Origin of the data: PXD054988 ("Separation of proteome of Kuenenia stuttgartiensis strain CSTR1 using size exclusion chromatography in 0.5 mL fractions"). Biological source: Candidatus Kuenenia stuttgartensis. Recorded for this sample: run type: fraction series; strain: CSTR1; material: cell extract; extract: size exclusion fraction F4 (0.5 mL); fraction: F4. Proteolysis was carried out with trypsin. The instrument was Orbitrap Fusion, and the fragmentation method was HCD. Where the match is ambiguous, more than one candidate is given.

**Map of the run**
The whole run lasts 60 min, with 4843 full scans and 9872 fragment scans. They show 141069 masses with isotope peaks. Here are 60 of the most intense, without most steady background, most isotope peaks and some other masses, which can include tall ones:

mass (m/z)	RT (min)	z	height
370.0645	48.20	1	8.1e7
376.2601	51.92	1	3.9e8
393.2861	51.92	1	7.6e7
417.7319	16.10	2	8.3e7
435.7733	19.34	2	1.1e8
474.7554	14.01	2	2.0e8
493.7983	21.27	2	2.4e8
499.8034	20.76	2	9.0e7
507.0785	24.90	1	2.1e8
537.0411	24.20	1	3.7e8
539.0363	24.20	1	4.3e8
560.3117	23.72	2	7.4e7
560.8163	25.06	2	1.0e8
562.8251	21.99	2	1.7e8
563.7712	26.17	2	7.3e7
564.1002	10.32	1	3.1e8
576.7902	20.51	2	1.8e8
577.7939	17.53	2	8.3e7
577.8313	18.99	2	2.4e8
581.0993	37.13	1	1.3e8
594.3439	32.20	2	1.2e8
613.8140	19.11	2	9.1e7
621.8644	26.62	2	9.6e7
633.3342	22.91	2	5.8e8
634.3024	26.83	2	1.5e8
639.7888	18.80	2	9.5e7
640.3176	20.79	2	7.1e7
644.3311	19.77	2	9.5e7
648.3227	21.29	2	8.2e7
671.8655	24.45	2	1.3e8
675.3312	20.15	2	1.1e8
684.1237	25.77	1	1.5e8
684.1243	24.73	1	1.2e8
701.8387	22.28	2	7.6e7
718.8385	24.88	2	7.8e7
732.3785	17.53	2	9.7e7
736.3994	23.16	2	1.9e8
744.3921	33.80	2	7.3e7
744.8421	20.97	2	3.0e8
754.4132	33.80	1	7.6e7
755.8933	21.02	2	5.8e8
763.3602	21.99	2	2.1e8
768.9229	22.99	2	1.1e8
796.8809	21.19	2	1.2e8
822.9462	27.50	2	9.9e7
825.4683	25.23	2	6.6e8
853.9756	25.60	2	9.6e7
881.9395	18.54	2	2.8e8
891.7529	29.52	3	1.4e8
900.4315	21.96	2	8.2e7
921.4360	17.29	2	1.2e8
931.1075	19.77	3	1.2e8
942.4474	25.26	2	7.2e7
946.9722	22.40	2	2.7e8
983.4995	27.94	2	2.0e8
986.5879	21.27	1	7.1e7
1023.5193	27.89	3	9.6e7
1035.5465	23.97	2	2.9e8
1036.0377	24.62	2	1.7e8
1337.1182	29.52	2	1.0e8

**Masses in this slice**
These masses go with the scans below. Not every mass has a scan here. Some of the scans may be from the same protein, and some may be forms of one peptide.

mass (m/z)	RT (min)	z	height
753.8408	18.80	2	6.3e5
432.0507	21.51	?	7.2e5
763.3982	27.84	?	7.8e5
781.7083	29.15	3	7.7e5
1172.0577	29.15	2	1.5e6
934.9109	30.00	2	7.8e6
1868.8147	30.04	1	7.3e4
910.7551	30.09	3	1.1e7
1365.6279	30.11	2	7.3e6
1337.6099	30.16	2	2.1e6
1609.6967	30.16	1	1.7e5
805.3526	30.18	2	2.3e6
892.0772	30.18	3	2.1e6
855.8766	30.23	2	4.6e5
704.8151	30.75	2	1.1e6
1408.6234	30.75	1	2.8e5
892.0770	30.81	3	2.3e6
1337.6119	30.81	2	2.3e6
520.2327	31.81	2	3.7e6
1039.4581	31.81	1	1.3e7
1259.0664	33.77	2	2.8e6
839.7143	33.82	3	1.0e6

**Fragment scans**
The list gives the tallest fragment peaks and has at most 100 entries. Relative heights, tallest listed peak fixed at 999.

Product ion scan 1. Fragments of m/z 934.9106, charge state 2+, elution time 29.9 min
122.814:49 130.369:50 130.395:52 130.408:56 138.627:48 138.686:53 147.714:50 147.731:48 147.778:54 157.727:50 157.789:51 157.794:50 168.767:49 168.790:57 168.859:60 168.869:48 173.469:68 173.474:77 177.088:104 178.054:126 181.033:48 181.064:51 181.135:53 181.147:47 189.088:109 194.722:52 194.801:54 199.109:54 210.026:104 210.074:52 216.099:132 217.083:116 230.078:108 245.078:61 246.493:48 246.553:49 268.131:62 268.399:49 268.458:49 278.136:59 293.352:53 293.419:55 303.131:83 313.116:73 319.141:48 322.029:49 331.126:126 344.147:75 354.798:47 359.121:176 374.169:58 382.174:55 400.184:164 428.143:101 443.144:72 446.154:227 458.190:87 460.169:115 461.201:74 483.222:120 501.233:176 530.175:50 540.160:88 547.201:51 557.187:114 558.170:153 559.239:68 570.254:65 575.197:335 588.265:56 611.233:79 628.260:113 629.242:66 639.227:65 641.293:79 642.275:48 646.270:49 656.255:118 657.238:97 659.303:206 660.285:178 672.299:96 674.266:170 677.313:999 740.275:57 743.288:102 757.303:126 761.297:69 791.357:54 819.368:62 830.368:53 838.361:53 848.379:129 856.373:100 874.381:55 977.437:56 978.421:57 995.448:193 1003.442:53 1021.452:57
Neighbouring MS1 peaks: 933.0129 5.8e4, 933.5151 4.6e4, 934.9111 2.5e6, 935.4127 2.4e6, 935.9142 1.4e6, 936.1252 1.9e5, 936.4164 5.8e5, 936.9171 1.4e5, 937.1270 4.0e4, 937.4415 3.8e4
Best match: DTNDEVSLFGNPTSNTSA (99%)
Source protein: S-layer protein (KsCSTR_09970, A0A6G7GLF5, Kuenenia stuttgartiensis)
Interpreted peaks:
177.088	y2
278.136	y3
677.313	y7
791.357	y8
848.379	y9
995.448	y10
217.083	b2
331.126	b3
446.154	b4
575.197	b5
674.266	b6
761.297	b7
874.381	b8
1021.452	b9
374.169	y4-H2O
461.201	y5-H2O
659.303	y7-H2O
660.285	y7-NH3
830.368	y9-H2O
977.437	y10-H2O
978.421	y10-NH3
313.116	b3-H2O
428.143	b4-H2O
557.187	b5-H2O
558.170	b5-NH3
656.255	b6-H2O
657.238	b6-NH3
743.288	b7-H2O
856.373	b8-H2O
1003.442	b9-H2O
189.088	a2
303.131	a3
547.201	a5
646.270	a6
199.109	PT internal
216.099	TN internal
230.078	ND internal
245.078	DE internal
319.141	FGN internal
344.147	DEV internal
359.121	NDE internal
400.184	NPTS internal
458.190	NDEV internal
460.169	TNDE internal
501.233	PTSNT internal
588.265	PTSNTS internal

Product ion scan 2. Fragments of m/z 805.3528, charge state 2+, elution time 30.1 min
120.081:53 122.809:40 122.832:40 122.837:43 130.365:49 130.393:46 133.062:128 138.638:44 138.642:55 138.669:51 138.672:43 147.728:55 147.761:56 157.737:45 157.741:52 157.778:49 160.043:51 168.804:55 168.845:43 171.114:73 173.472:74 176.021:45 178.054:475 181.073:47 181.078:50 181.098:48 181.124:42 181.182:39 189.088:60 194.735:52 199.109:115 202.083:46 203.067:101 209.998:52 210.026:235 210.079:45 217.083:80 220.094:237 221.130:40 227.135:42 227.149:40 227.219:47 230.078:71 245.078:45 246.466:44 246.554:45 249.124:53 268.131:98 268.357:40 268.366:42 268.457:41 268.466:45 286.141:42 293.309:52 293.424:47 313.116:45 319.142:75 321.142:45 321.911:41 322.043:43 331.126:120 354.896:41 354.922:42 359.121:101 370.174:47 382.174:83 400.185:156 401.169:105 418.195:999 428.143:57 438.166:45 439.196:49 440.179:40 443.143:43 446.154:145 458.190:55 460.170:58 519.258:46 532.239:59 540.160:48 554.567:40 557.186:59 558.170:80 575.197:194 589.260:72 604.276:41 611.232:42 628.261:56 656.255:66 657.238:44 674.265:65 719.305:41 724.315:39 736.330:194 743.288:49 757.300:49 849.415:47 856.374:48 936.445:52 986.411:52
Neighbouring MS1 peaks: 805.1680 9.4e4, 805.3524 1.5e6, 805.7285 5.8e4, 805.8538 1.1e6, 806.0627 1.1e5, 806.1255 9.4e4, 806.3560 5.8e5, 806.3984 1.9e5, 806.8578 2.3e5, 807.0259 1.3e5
Compared with scan 1, this peptide measures about 259.12 Da lighter. Shared peaks include scan 1's b2, b3, b4, b5 and b6. Shifted by that mass: that scan's y7 to 418.195 (y4 here), y8 to 532.239 (y5 here), y9 to 589.260 (y6 here), y10 to 736.330 (y7 here).
Best match: DTNDEVSLFGNPTSN (99%)
Source protein: S-layer protein (KsCSTR_09970, A0A6G7GLF5, Kuenenia stuttgartiensis)
Interpreted peaks:
133.062	y1
220.094	y2
321.142	y3
418.195	y4
532.239	y5
589.260	y6
736.330	y7
849.415	y8
936.445	y9
217.083	b2
331.126	b3
446.154	b4
575.197	b5
674.265	b6
202.083	y2-H2O
203.067	y2-NH3
400.185	y4-H2O
401.169	y4-NH3
719.305	y7-NH3
313.116	b3-H2O
428.143	b4-H2O
557.186	b5-H2O
558.170	b5-NH3
656.255	b6-H2O
657.238	b6-NH3
743.288	b7-H2O
856.374	b8-H2O
189.088	a2
171.114	PT-CO internal
181.098	PT-H2O internal
199.109	PT internal
230.078	ND internal
245.078	DE internal
268.131	PTS-H2O internal
286.141	PTS internal
319.142	FGN internal
359.121	NDE internal
370.174	GNPT internal
458.190	NDEV internal
460.170	TNDE internal
120.081	imm. F

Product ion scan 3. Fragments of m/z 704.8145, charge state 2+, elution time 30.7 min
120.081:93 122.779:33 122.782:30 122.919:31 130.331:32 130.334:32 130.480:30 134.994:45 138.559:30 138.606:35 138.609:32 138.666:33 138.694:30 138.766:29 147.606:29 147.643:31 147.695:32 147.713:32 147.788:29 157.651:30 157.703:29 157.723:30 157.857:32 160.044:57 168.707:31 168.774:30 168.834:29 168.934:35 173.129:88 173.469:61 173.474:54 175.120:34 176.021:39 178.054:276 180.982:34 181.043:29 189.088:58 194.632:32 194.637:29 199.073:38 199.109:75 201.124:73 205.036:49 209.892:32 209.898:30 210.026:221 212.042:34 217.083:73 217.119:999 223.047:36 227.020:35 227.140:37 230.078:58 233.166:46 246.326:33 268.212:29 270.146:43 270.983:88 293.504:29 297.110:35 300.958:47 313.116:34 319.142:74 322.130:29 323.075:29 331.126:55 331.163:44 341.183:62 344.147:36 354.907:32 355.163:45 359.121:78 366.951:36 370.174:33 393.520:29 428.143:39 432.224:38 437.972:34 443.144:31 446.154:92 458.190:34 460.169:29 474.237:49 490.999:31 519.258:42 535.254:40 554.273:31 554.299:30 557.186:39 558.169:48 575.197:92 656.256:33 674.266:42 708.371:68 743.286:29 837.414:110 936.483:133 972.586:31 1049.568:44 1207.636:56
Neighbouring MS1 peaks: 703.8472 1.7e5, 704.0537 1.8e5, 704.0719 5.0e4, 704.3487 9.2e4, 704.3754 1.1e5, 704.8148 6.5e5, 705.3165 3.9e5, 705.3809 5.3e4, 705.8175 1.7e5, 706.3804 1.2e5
Compared with scan 2, the neutral mass is about 201.08 Da lighter. Recurring here: that scan's b2, b3, b4, b5 and b6. Moved by the same mass: that scan's y4 to 217.119 (y2 here), y5 to 331.163 (y3 here), y7 to 535.254 (y5 here).
Best match: DTNDEVSLFGNPT (99%)
Source protein: S-layer protein (KsCSTR_09970, A0A6G7GLF5, Kuenenia stuttgartiensis)
Interpreted peaks:
217.119	y2
331.163	y3
535.254	y5
217.083	b2
331.126	b3
446.154	b4
575.197	b5
674.266	b6
199.109	y2-H2O
370.174	y4-H2O
199.073	b2-H2O
313.116	b3-H2O
428.143	b4-H2O
557.186	b5-H2O
558.169	b5-NH3
656.256	b6-H2O
743.286	b7-H2O
189.088	a2
319.142	FGN internal
344.147	DEV internal
359.121	NDE internal
432.224	LFGN internal
458.190	NDEV internal
460.169	TNDE internal
120.081	imm. F

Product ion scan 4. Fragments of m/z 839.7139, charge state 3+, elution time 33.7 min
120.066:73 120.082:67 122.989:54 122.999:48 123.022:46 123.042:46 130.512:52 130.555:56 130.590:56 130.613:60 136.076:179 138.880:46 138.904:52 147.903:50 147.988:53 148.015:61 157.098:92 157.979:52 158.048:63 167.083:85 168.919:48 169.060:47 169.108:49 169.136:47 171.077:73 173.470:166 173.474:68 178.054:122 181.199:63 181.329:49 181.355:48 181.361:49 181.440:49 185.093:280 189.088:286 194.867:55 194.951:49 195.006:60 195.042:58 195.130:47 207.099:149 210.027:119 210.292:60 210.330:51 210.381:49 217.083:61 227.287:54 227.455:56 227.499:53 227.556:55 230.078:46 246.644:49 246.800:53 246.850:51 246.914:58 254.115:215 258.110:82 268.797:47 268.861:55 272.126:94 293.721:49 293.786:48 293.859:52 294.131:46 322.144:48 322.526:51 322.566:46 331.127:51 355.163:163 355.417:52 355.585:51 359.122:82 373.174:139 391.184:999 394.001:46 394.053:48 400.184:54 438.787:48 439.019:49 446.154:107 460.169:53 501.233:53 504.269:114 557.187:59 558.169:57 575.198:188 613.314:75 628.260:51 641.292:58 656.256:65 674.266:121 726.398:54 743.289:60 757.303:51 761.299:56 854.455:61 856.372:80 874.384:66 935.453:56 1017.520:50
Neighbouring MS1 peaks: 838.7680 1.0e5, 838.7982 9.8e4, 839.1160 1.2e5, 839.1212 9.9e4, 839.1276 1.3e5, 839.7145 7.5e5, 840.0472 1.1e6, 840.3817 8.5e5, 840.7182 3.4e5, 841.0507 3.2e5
Against scan 1, the neutral mass is about 648.31 Da heavier. Recurring here: scan 1's b2, b3, b4, b5, b6, b7 and b8.
Best match: DTNDEVSLFGNPTSNTSAYLPSST (99%)
Source protein: S-layer protein (KsCSTR_09970, A0A6G7GLF5, Kuenenia stuttgartiensis)
Interpreted peaks:
120.066	y1
207.099	y2
294.131	y3
391.184	y4
504.269	y5
217.083	b2
331.127	b3
446.154	b4
575.198	b5
674.266	b6
761.299	b7
874.384	b8
373.174	y4-H2O
557.187	b5-H2O
558.169	b5-NH3
656.256	b6-H2O
743.289	b7-H2O
856.372	b8-H2O
189.088	a2
254.115	PSS-H2O internal
272.126	PSS internal
322.144	SAY internal
359.122	NDE internal
400.184	NPTS internal
460.169	TNDE internal
501.233	PTSNT internal
120.082	imm. F
136.076	imm. Y

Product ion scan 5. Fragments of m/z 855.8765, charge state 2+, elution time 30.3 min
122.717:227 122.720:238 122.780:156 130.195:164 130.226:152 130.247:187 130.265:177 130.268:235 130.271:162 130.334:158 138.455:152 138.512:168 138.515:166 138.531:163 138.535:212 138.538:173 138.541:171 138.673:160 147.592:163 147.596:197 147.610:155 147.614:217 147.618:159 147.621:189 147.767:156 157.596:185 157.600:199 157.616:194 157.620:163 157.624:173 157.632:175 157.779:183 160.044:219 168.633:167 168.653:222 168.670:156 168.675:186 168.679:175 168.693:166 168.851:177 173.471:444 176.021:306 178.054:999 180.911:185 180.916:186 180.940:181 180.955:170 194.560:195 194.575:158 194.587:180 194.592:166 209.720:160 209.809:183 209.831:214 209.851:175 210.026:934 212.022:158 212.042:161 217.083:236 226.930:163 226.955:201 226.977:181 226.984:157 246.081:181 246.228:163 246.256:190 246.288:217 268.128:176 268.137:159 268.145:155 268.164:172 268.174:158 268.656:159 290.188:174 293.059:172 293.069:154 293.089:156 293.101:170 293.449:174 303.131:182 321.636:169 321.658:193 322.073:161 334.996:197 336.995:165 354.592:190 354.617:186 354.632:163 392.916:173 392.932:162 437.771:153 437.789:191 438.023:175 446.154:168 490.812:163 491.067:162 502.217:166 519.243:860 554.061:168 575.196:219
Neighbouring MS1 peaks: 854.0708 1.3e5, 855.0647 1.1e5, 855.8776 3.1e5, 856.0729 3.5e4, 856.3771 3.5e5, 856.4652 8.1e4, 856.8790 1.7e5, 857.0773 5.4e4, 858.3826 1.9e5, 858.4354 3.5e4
Best match: DTNDEVSLFGNPTSNT (40%)
Source protein: S-layer protein (KsCSTR_09970, A0A6G7GLF5, Kuenenia stuttgartiensis), if the peptide is right
Interpreted peaks:
519.243	y5
217.083	b2
446.154	b4
575.196	b5
502.217	y5-NH3
303.131	a3

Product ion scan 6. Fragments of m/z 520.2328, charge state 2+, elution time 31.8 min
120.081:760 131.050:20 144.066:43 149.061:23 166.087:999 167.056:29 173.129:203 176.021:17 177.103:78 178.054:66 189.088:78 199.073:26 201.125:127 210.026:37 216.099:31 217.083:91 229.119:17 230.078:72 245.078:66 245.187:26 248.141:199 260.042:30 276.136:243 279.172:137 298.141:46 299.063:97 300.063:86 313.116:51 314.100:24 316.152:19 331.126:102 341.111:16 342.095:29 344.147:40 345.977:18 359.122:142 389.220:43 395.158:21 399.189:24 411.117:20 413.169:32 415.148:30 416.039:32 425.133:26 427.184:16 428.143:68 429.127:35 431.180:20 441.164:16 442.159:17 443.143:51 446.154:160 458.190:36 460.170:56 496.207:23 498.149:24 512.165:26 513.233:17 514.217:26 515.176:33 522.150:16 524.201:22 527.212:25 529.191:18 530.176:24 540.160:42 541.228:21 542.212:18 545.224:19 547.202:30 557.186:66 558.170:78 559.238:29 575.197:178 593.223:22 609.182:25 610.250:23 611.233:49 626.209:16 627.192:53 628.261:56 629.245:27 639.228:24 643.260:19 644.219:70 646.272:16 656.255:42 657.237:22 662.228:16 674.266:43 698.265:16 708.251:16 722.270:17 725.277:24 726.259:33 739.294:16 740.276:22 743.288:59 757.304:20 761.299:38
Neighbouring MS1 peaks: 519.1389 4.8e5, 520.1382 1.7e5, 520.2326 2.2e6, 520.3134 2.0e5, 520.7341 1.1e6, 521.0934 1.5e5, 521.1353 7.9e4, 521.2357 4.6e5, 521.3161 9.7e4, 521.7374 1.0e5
Compared with scan 3, the neutral mass is about 369.16 Da lighter. Recurring here: that scan's b2, b3, b4, b5 and b6. Moved by the same mass: that scan's y5 to 166.087 (y1 here).
Best match: DTNDEVSLF (99%)
Source protein: S-layer protein (KsCSTR_09970, A0A6G7GLF5, Kuenenia stuttgartiensis)
Interpreted peaks:
166.087	y1
279.172	y2
217.083	b2
331.126	b3
446.154	b4
575.197	b5
674.266	b6
761.299	b7
199.073	b2-H2O
313.116	b3-H2O
314.100	b3-NH3
428.143	b4-H2O
429.127	b4-NH3
557.186	b5-H2O
558.170	b5-NH3
656.255	b6-H2O
657.237	b6-NH3
743.288	b7-H2O
189.088	a2
547.202	a5
646.272	a6
173.129	SL-CO internal
201.125	SL internal
216.099	TN internal
229.119	EV internal
230.078	ND internal
245.078	DE internal
298.141	EVS-H2O internal
316.152	EVS internal
341.111	NDE-H2O internal
344.147	DEV internal
359.122	NDE internal
431.180	DEVS internal
458.190	NDEV internal
460.170	TNDE internal
120.081	imm. F

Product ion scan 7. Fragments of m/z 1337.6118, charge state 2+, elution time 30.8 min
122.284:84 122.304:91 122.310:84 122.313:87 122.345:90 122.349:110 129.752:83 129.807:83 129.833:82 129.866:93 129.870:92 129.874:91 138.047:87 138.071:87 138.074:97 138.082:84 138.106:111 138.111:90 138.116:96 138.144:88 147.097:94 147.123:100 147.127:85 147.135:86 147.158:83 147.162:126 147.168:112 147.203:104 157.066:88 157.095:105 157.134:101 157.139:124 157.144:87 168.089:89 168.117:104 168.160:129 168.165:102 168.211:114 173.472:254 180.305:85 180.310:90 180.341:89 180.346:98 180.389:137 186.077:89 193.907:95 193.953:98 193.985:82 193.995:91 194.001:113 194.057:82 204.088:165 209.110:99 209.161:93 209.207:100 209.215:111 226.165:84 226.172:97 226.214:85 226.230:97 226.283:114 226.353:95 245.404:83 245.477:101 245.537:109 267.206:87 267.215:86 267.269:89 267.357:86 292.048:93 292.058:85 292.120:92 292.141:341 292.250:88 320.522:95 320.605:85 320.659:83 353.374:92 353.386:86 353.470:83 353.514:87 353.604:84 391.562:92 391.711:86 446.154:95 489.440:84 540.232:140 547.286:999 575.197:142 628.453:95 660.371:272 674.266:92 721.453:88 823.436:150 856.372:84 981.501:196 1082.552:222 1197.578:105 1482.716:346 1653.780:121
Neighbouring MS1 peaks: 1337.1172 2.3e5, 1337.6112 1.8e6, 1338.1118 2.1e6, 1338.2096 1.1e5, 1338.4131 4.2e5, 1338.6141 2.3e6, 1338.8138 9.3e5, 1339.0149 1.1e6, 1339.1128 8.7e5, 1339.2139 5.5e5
Compared with scan 4, this peptide measures about 157.09 Da heavier. Recurring here: scan 4's b4, b5 and b6.
Best match: DTNDEVSLFGNPTSN[+0.9840]TSAYLPSSTR (90%)
Source protein: S-layer protein (KsCSTR_09970, A0A6G7GLF5, Kuenenia stuttgartiensis)
Interpreted peaks:
547.286	y5
660.371	y6
823.436	y7
981.501	y9
1082.552	y10
1197.578	y11
1482.716	y14
1653.780	y16
446.154	b4
575.197	b5
674.266	b6
856.372	b8-H2O

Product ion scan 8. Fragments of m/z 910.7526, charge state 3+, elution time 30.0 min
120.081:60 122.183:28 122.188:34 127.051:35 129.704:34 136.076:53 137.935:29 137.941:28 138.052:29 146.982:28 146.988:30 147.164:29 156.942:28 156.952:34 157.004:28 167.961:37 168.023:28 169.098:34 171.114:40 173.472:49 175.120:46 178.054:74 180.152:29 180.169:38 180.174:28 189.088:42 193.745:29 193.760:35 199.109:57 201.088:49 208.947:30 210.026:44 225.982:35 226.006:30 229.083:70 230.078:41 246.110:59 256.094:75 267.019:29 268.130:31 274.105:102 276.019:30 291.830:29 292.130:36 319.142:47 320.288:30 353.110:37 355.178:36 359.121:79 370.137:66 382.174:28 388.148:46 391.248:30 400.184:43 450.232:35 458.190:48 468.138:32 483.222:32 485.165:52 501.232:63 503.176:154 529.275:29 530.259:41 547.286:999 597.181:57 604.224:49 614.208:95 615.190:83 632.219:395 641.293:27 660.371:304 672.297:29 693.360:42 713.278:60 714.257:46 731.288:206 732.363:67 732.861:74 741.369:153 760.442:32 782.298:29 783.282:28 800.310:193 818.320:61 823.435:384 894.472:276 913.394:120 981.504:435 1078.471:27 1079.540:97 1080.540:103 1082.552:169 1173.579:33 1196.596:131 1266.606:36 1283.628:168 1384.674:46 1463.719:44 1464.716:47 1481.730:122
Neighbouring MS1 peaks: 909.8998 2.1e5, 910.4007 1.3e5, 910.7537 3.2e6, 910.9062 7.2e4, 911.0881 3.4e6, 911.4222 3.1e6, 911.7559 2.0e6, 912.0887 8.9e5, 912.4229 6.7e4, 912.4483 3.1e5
Relative to scan 7, the neutral mass is about 56.03 Da heavier. Shared peaks include scan 7's y5, y6, y7, y9 and y10.
Best match: [+57.0215]-DTNDEVSLFGNPTSNTSAYLPSSTR (70%)
Source protein: S-layer protein (KsCSTR_09970, A0A6G7GLF5, Kuenenia stuttgartiensis), if the peptide is right
Interpreted peaks:
175.120	y1
450.232	y4
547.286	y5
660.371	y6
823.435	y7
894.472	y8
981.504	y9
1082.552	y10
1196.596	y11
1283.628	y12
1384.674	y13
1481.730	y14
741.369	y14^2
274.105	b2
388.148	b3
503.176	b4
632.219	b5
731.288	b6
818.320	b7
1078.471	b9
529.275	y5-H2O
530.259	y5-NH3
1266.606	y12-NH3
1463.719	y14-H2O
1464.716	y14-NH3
732.363	y14-H2O^2
732.861	y14-NH3^2
256.094	b2-H2O
370.137	b3-H2O
485.165	b4-H2O
614.208	b5-H2O
615.190	b5-NH3
713.278	b6-H2O
714.257	b6-NH3
800.310	b7-H2O
913.394	b8-H2O
246.110	a2
604.224	a5
171.114	PT-CO internal
189.088	TS internal
199.109	PT internal
230.078	ND internal
319.142	FGN internal
359.121	NDE internal
400.184	NPTS internal
458.190	NDEV internal
501.232	PTSNT internal
120.081	imm. F
136.076	imm. Y

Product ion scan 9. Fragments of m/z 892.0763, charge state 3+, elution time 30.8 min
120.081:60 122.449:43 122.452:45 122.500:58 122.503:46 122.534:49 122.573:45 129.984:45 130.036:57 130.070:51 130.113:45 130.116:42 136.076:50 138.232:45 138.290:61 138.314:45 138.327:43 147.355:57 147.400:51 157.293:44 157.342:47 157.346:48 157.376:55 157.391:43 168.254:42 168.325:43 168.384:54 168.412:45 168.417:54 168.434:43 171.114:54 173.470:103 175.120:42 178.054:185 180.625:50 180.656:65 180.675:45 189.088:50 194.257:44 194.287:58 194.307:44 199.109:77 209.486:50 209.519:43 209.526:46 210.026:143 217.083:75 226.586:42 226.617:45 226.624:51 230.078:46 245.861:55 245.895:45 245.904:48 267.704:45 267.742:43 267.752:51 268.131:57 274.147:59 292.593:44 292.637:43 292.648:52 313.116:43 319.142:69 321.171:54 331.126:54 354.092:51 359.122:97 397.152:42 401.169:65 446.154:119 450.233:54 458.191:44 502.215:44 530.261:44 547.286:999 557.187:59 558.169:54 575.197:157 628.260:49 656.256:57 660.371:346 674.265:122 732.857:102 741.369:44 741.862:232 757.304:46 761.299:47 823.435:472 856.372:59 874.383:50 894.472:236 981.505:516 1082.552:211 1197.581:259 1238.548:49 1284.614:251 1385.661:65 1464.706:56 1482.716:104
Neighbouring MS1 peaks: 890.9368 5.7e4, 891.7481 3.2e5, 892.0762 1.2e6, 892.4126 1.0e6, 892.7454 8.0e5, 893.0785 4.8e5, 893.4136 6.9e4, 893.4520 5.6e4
The same neutral mass as scan 7, in a different charge state and at about the same time. Shared peaks include that scan's b6, y5, y6, y7, y9, y10, y11 and y14.
Best match: DTNDEVSLFGNPTSN[+0.9840]TSAYLPSSTR (99%)
Source protein: S-layer protein (KsCSTR_09970, A0A6G7GLF5, Kuenenia stuttgartiensis)
Interpreted peaks:
175.120	y1
450.233	y4
547.286	y5
274.147	y5^2
660.371	y6
823.435	y7
894.472	y8
981.505	y9
1082.552	y10
1197.581	y11
1284.614	y12
1385.661	y13
1482.716	y14
741.862	y14^2
217.083	b2
331.126	b3
446.154	b4
575.197	b5
674.265	b6
761.299	b7
874.383	b8
530.261	y5-NH3
1464.706	y14-H2O
732.857	y14-H2O^2
313.116	b3-H2O
557.187	b5-H2O
558.169	b5-NH3
656.256	b6-H2O
856.372	b8-H2O
189.088	a2
171.114	PT-CO internal
199.109	PT internal
230.078	ND internal
319.142	FGN internal
359.122	NDE internal
401.169	PTSN[+0.9840] internal
458.191	NDEV internal
502.215	PTSN[+0.9840]T internal
120.081	imm. F
136.076	imm. Y

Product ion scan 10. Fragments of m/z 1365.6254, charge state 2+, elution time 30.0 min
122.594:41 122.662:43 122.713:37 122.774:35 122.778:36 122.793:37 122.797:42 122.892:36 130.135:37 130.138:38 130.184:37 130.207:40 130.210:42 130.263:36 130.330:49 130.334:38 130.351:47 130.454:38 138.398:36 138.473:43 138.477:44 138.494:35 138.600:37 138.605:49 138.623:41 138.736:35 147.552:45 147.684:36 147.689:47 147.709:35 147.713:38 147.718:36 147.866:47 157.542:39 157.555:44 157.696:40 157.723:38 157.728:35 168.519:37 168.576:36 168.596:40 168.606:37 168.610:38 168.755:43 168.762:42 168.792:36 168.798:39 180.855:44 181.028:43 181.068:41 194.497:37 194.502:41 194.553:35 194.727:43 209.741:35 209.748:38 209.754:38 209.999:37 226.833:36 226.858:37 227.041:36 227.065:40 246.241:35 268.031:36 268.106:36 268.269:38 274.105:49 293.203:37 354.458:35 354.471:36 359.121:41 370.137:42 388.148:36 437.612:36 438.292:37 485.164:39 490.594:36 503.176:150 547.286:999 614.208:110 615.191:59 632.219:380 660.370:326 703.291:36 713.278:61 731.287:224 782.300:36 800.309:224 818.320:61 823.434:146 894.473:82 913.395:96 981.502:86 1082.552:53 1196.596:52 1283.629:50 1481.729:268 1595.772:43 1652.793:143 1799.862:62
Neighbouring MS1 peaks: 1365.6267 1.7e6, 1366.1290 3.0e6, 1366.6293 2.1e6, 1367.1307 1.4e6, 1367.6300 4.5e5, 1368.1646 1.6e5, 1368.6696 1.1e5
Against scan 7, the neutral mass is about 56.03 Da heavier. Recurring here: that scan's y5, y6, y7, y9 and y10.
Best match: [+57.0215]-DTNDEVSLFGNPTSNTSAYLPSSTR (75%)
Source protein: S-layer protein (KsCSTR_09970, A0A6G7GLF5, Kuenenia stuttgartiensis), if the peptide is right
Interpreted peaks:
547.286	y5
660.370	y6
823.434	y7
894.473	y8
981.502	y9
1082.552	y10
1196.596	y11
1283.629	y12
1481.729	y14
1595.772	y15
1652.793	y16
1799.862	y17
274.105	b2
388.148	b3
503.176	b4
632.219	b5
731.287	b6
818.320	b7
370.137	b3-H2O
485.164	b4-H2O
614.208	b5-H2O
615.191	b5-NH3
713.278	b6-H2O
800.309	b7-H2O
913.395	b8-H2O
703.291	a6
359.121	NDE internal

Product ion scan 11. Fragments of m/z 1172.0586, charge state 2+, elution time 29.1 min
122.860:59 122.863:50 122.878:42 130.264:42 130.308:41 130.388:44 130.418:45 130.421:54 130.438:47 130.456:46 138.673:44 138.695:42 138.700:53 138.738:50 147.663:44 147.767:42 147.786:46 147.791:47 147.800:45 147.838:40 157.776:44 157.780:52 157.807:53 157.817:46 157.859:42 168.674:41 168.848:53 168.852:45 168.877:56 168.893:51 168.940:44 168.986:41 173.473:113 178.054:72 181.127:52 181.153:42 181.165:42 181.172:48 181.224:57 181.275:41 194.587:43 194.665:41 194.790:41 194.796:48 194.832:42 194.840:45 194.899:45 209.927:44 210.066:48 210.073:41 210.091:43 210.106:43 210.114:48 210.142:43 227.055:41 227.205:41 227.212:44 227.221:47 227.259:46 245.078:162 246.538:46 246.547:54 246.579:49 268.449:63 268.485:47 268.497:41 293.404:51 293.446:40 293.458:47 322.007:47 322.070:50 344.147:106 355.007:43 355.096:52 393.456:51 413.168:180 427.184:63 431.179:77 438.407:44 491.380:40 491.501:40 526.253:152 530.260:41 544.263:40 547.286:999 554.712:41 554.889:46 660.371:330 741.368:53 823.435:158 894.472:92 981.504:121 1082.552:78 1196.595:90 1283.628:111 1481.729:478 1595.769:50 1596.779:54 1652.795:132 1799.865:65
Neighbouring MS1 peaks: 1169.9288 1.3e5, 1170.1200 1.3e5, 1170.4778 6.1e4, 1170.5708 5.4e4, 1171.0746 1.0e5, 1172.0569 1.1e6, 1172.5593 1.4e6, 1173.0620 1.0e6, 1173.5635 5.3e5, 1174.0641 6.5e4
Against scan 9, this peptide measures about 331.10 Da lighter. The peaks in common include scan 9's y5, y6, y7, y8, y9 and y10.
Best match: DEVSLFGNPTSNTSAYLPSSTR (99%)
Source protein: S-layer protein (KsCSTR_09970, A0A6G7GLF5, Kuenenia stuttgartiensis)
Interpreted peaks:
547.286	y5
660.371	y6
823.435	y7
894.472	y8
981.504	y9
1082.552	y10
1196.595	y11
1283.628	y12
1481.729	y14
741.368	y14^2
1595.769	y15
1652.795	y16
1799.865	y17
245.078	b2
344.147	b3
431.179	b4
544.263	b5
530.260	y5-NH3
413.168	b4-H2O
526.253	b5-H2O
1596.779	y15 13C

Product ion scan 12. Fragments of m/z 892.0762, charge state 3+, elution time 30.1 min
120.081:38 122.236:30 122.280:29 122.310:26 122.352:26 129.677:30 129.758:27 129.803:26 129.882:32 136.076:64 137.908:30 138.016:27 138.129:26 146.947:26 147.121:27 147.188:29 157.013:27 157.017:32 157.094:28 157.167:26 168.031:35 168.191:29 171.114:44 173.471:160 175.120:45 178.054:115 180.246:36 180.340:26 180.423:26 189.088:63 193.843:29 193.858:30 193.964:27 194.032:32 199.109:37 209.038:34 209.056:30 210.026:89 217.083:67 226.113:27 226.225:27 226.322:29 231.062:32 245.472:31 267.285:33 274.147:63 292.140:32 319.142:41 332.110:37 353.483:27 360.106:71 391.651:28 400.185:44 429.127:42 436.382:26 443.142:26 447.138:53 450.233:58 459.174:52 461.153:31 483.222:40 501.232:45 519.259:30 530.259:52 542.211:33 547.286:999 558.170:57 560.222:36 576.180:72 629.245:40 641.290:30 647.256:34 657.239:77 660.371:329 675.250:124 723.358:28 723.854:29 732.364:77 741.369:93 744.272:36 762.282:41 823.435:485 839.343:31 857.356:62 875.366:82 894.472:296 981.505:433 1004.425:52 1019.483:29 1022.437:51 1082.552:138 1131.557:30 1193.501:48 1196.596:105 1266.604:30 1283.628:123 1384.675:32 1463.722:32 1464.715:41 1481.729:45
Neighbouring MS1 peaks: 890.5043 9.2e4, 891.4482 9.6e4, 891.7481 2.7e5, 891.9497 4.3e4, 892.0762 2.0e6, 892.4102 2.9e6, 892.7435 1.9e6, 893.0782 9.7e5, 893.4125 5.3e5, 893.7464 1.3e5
The same precursor as scan 9. A modification may sit on another residue here, which would move the fragments between the two sites. Recurring here: that scan's y4, y5, y5^2, y6, y7, y8, y9 and y10.
Best match: DTN[+0.9840]DEVSLFGNPTSNTSAYLPSSTR (99%)
Source protein: S-layer protein (KsCSTR_09970, A0A6G7GLF5, Kuenenia stuttgartiensis)
Interpreted peaks:
175.120	y1
450.233	y4
547.286	y5
274.147	y5^2
660.371	y6
823.435	y7
894.472	y8
981.505	y9
1082.552	y10
1196.596	y11
1283.628	y12
1384.675	y13
1481.729	y14
741.369	y14^2
217.083	b2
332.110	b3
447.138	b4
576.180	b5
675.250	b6
762.282	b7
875.366	b8
1022.437	b9
1193.501	b11
530.259	y5-NH3
1266.604	y12-NH3
1463.722	y14-H2O
1464.715	y14-NH3
732.364	y14-H2O^2
429.127	b4-H2O
558.170	b5-H2O
657.239	b6-H2O
744.272	b7-H2O
857.356	b8-H2O
1004.425	b9-H2O
189.088	a2
647.256	a6
171.114	PT-CO internal
199.109	PT internal
231.062	N[+0.9840]D internal
319.142	FGN internal
360.106	N[+0.9840]DE internal
400.185	NPTS internal
459.174	N[+0.9840]DEV internal
461.153	TN[+0.9840]DE internal
501.232	PTSNT internal
120.081	imm. F
136.076	imm. Y

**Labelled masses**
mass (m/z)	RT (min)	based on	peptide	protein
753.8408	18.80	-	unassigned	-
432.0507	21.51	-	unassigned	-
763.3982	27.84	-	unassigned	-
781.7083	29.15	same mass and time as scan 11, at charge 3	DEVSLFGNPTSNTSAYLPSSTR	S-layer protein (A0A6G7GLF5)
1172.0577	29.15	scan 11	DEVSLFGNPTSNTSAYLPSSTR	S-layer protein (A0A6G7GLF5)
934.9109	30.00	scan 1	DTNDEVSLFGNPTSNTSA	S-layer protein (A0A6G7GLF5)
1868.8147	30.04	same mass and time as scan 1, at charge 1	DTNDEVSLFGNPTSNTSA	S-layer protein (A0A6G7GLF5)
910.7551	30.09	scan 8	[+57.0215]-DTNDEVSLFGNPTSNTSAYLPSSTR (uncertain)	S-layer protein (A0A6G7GLF5), if the peptide is right
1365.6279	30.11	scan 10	[+57.0215]-DTNDEVSLFGNPTSNTSAYLPSSTR (uncertain)	S-layer protein (A0A6G7GLF5), if the peptide is right
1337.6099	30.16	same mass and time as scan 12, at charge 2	DTN[+0.9840]DEVSLFGNPTSNTSAYLPSSTR	S-layer protein (A0A6G7GLF5)
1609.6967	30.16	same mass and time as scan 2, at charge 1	DTNDEVSLFGNPTSN	S-layer protein (A0A6G7GLF5)
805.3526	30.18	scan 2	DTNDEVSLFGNPTSN	S-layer protein (A0A6G7GLF5)
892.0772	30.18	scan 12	DTN[+0.9840]DEVSLFGNPTSNTSAYLPSSTR	S-layer protein (A0A6G7GLF5)
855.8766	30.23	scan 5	DTNDEVSLFGNPTSNT (only a guess)	S-layer protein (A0A6G7GLF5), if the peptide is right
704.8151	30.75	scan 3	DTNDEVSLFGNPT	S-layer protein (A0A6G7GLF5)
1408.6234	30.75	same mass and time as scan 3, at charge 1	DTNDEVSLFGNPT	S-layer protein (A0A6G7GLF5)
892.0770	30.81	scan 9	DTNDEVSLFGNPTSN[+0.9840]TSAYLPSSTR	S-layer protein (A0A6G7GLF5)
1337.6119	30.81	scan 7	DTNDEVSLFGNPTSN[+0.9840]TSAYLPSSTR	S-layer protein (A0A6G7GLF5)
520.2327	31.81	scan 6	DTNDEVSLF	S-layer protein (A0A6G7GLF5)
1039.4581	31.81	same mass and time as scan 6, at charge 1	DTNDEVSLF	S-layer protein (A0A6G7GLF5)
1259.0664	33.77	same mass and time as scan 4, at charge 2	DTNDEVSLFGNPTSNTSAYLPSST	S-layer protein (A0A6G7GLF5)
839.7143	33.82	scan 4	DTNDEVSLFGNPTSNTSAYLPSST	S-layer protein (A0A6G7GLF5)

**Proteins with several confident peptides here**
- Scans 1, 2, 3, 4, 6, 7, 9, 11 and 12: 7 peptides of S-layer protein (KsCSTR_09970, A0A6G7GLF5, Kuenenia stuttgartiensis). These scans cover residues 394-418 of its 1563 residues. Scans 5, 8 and 10 may belong here too.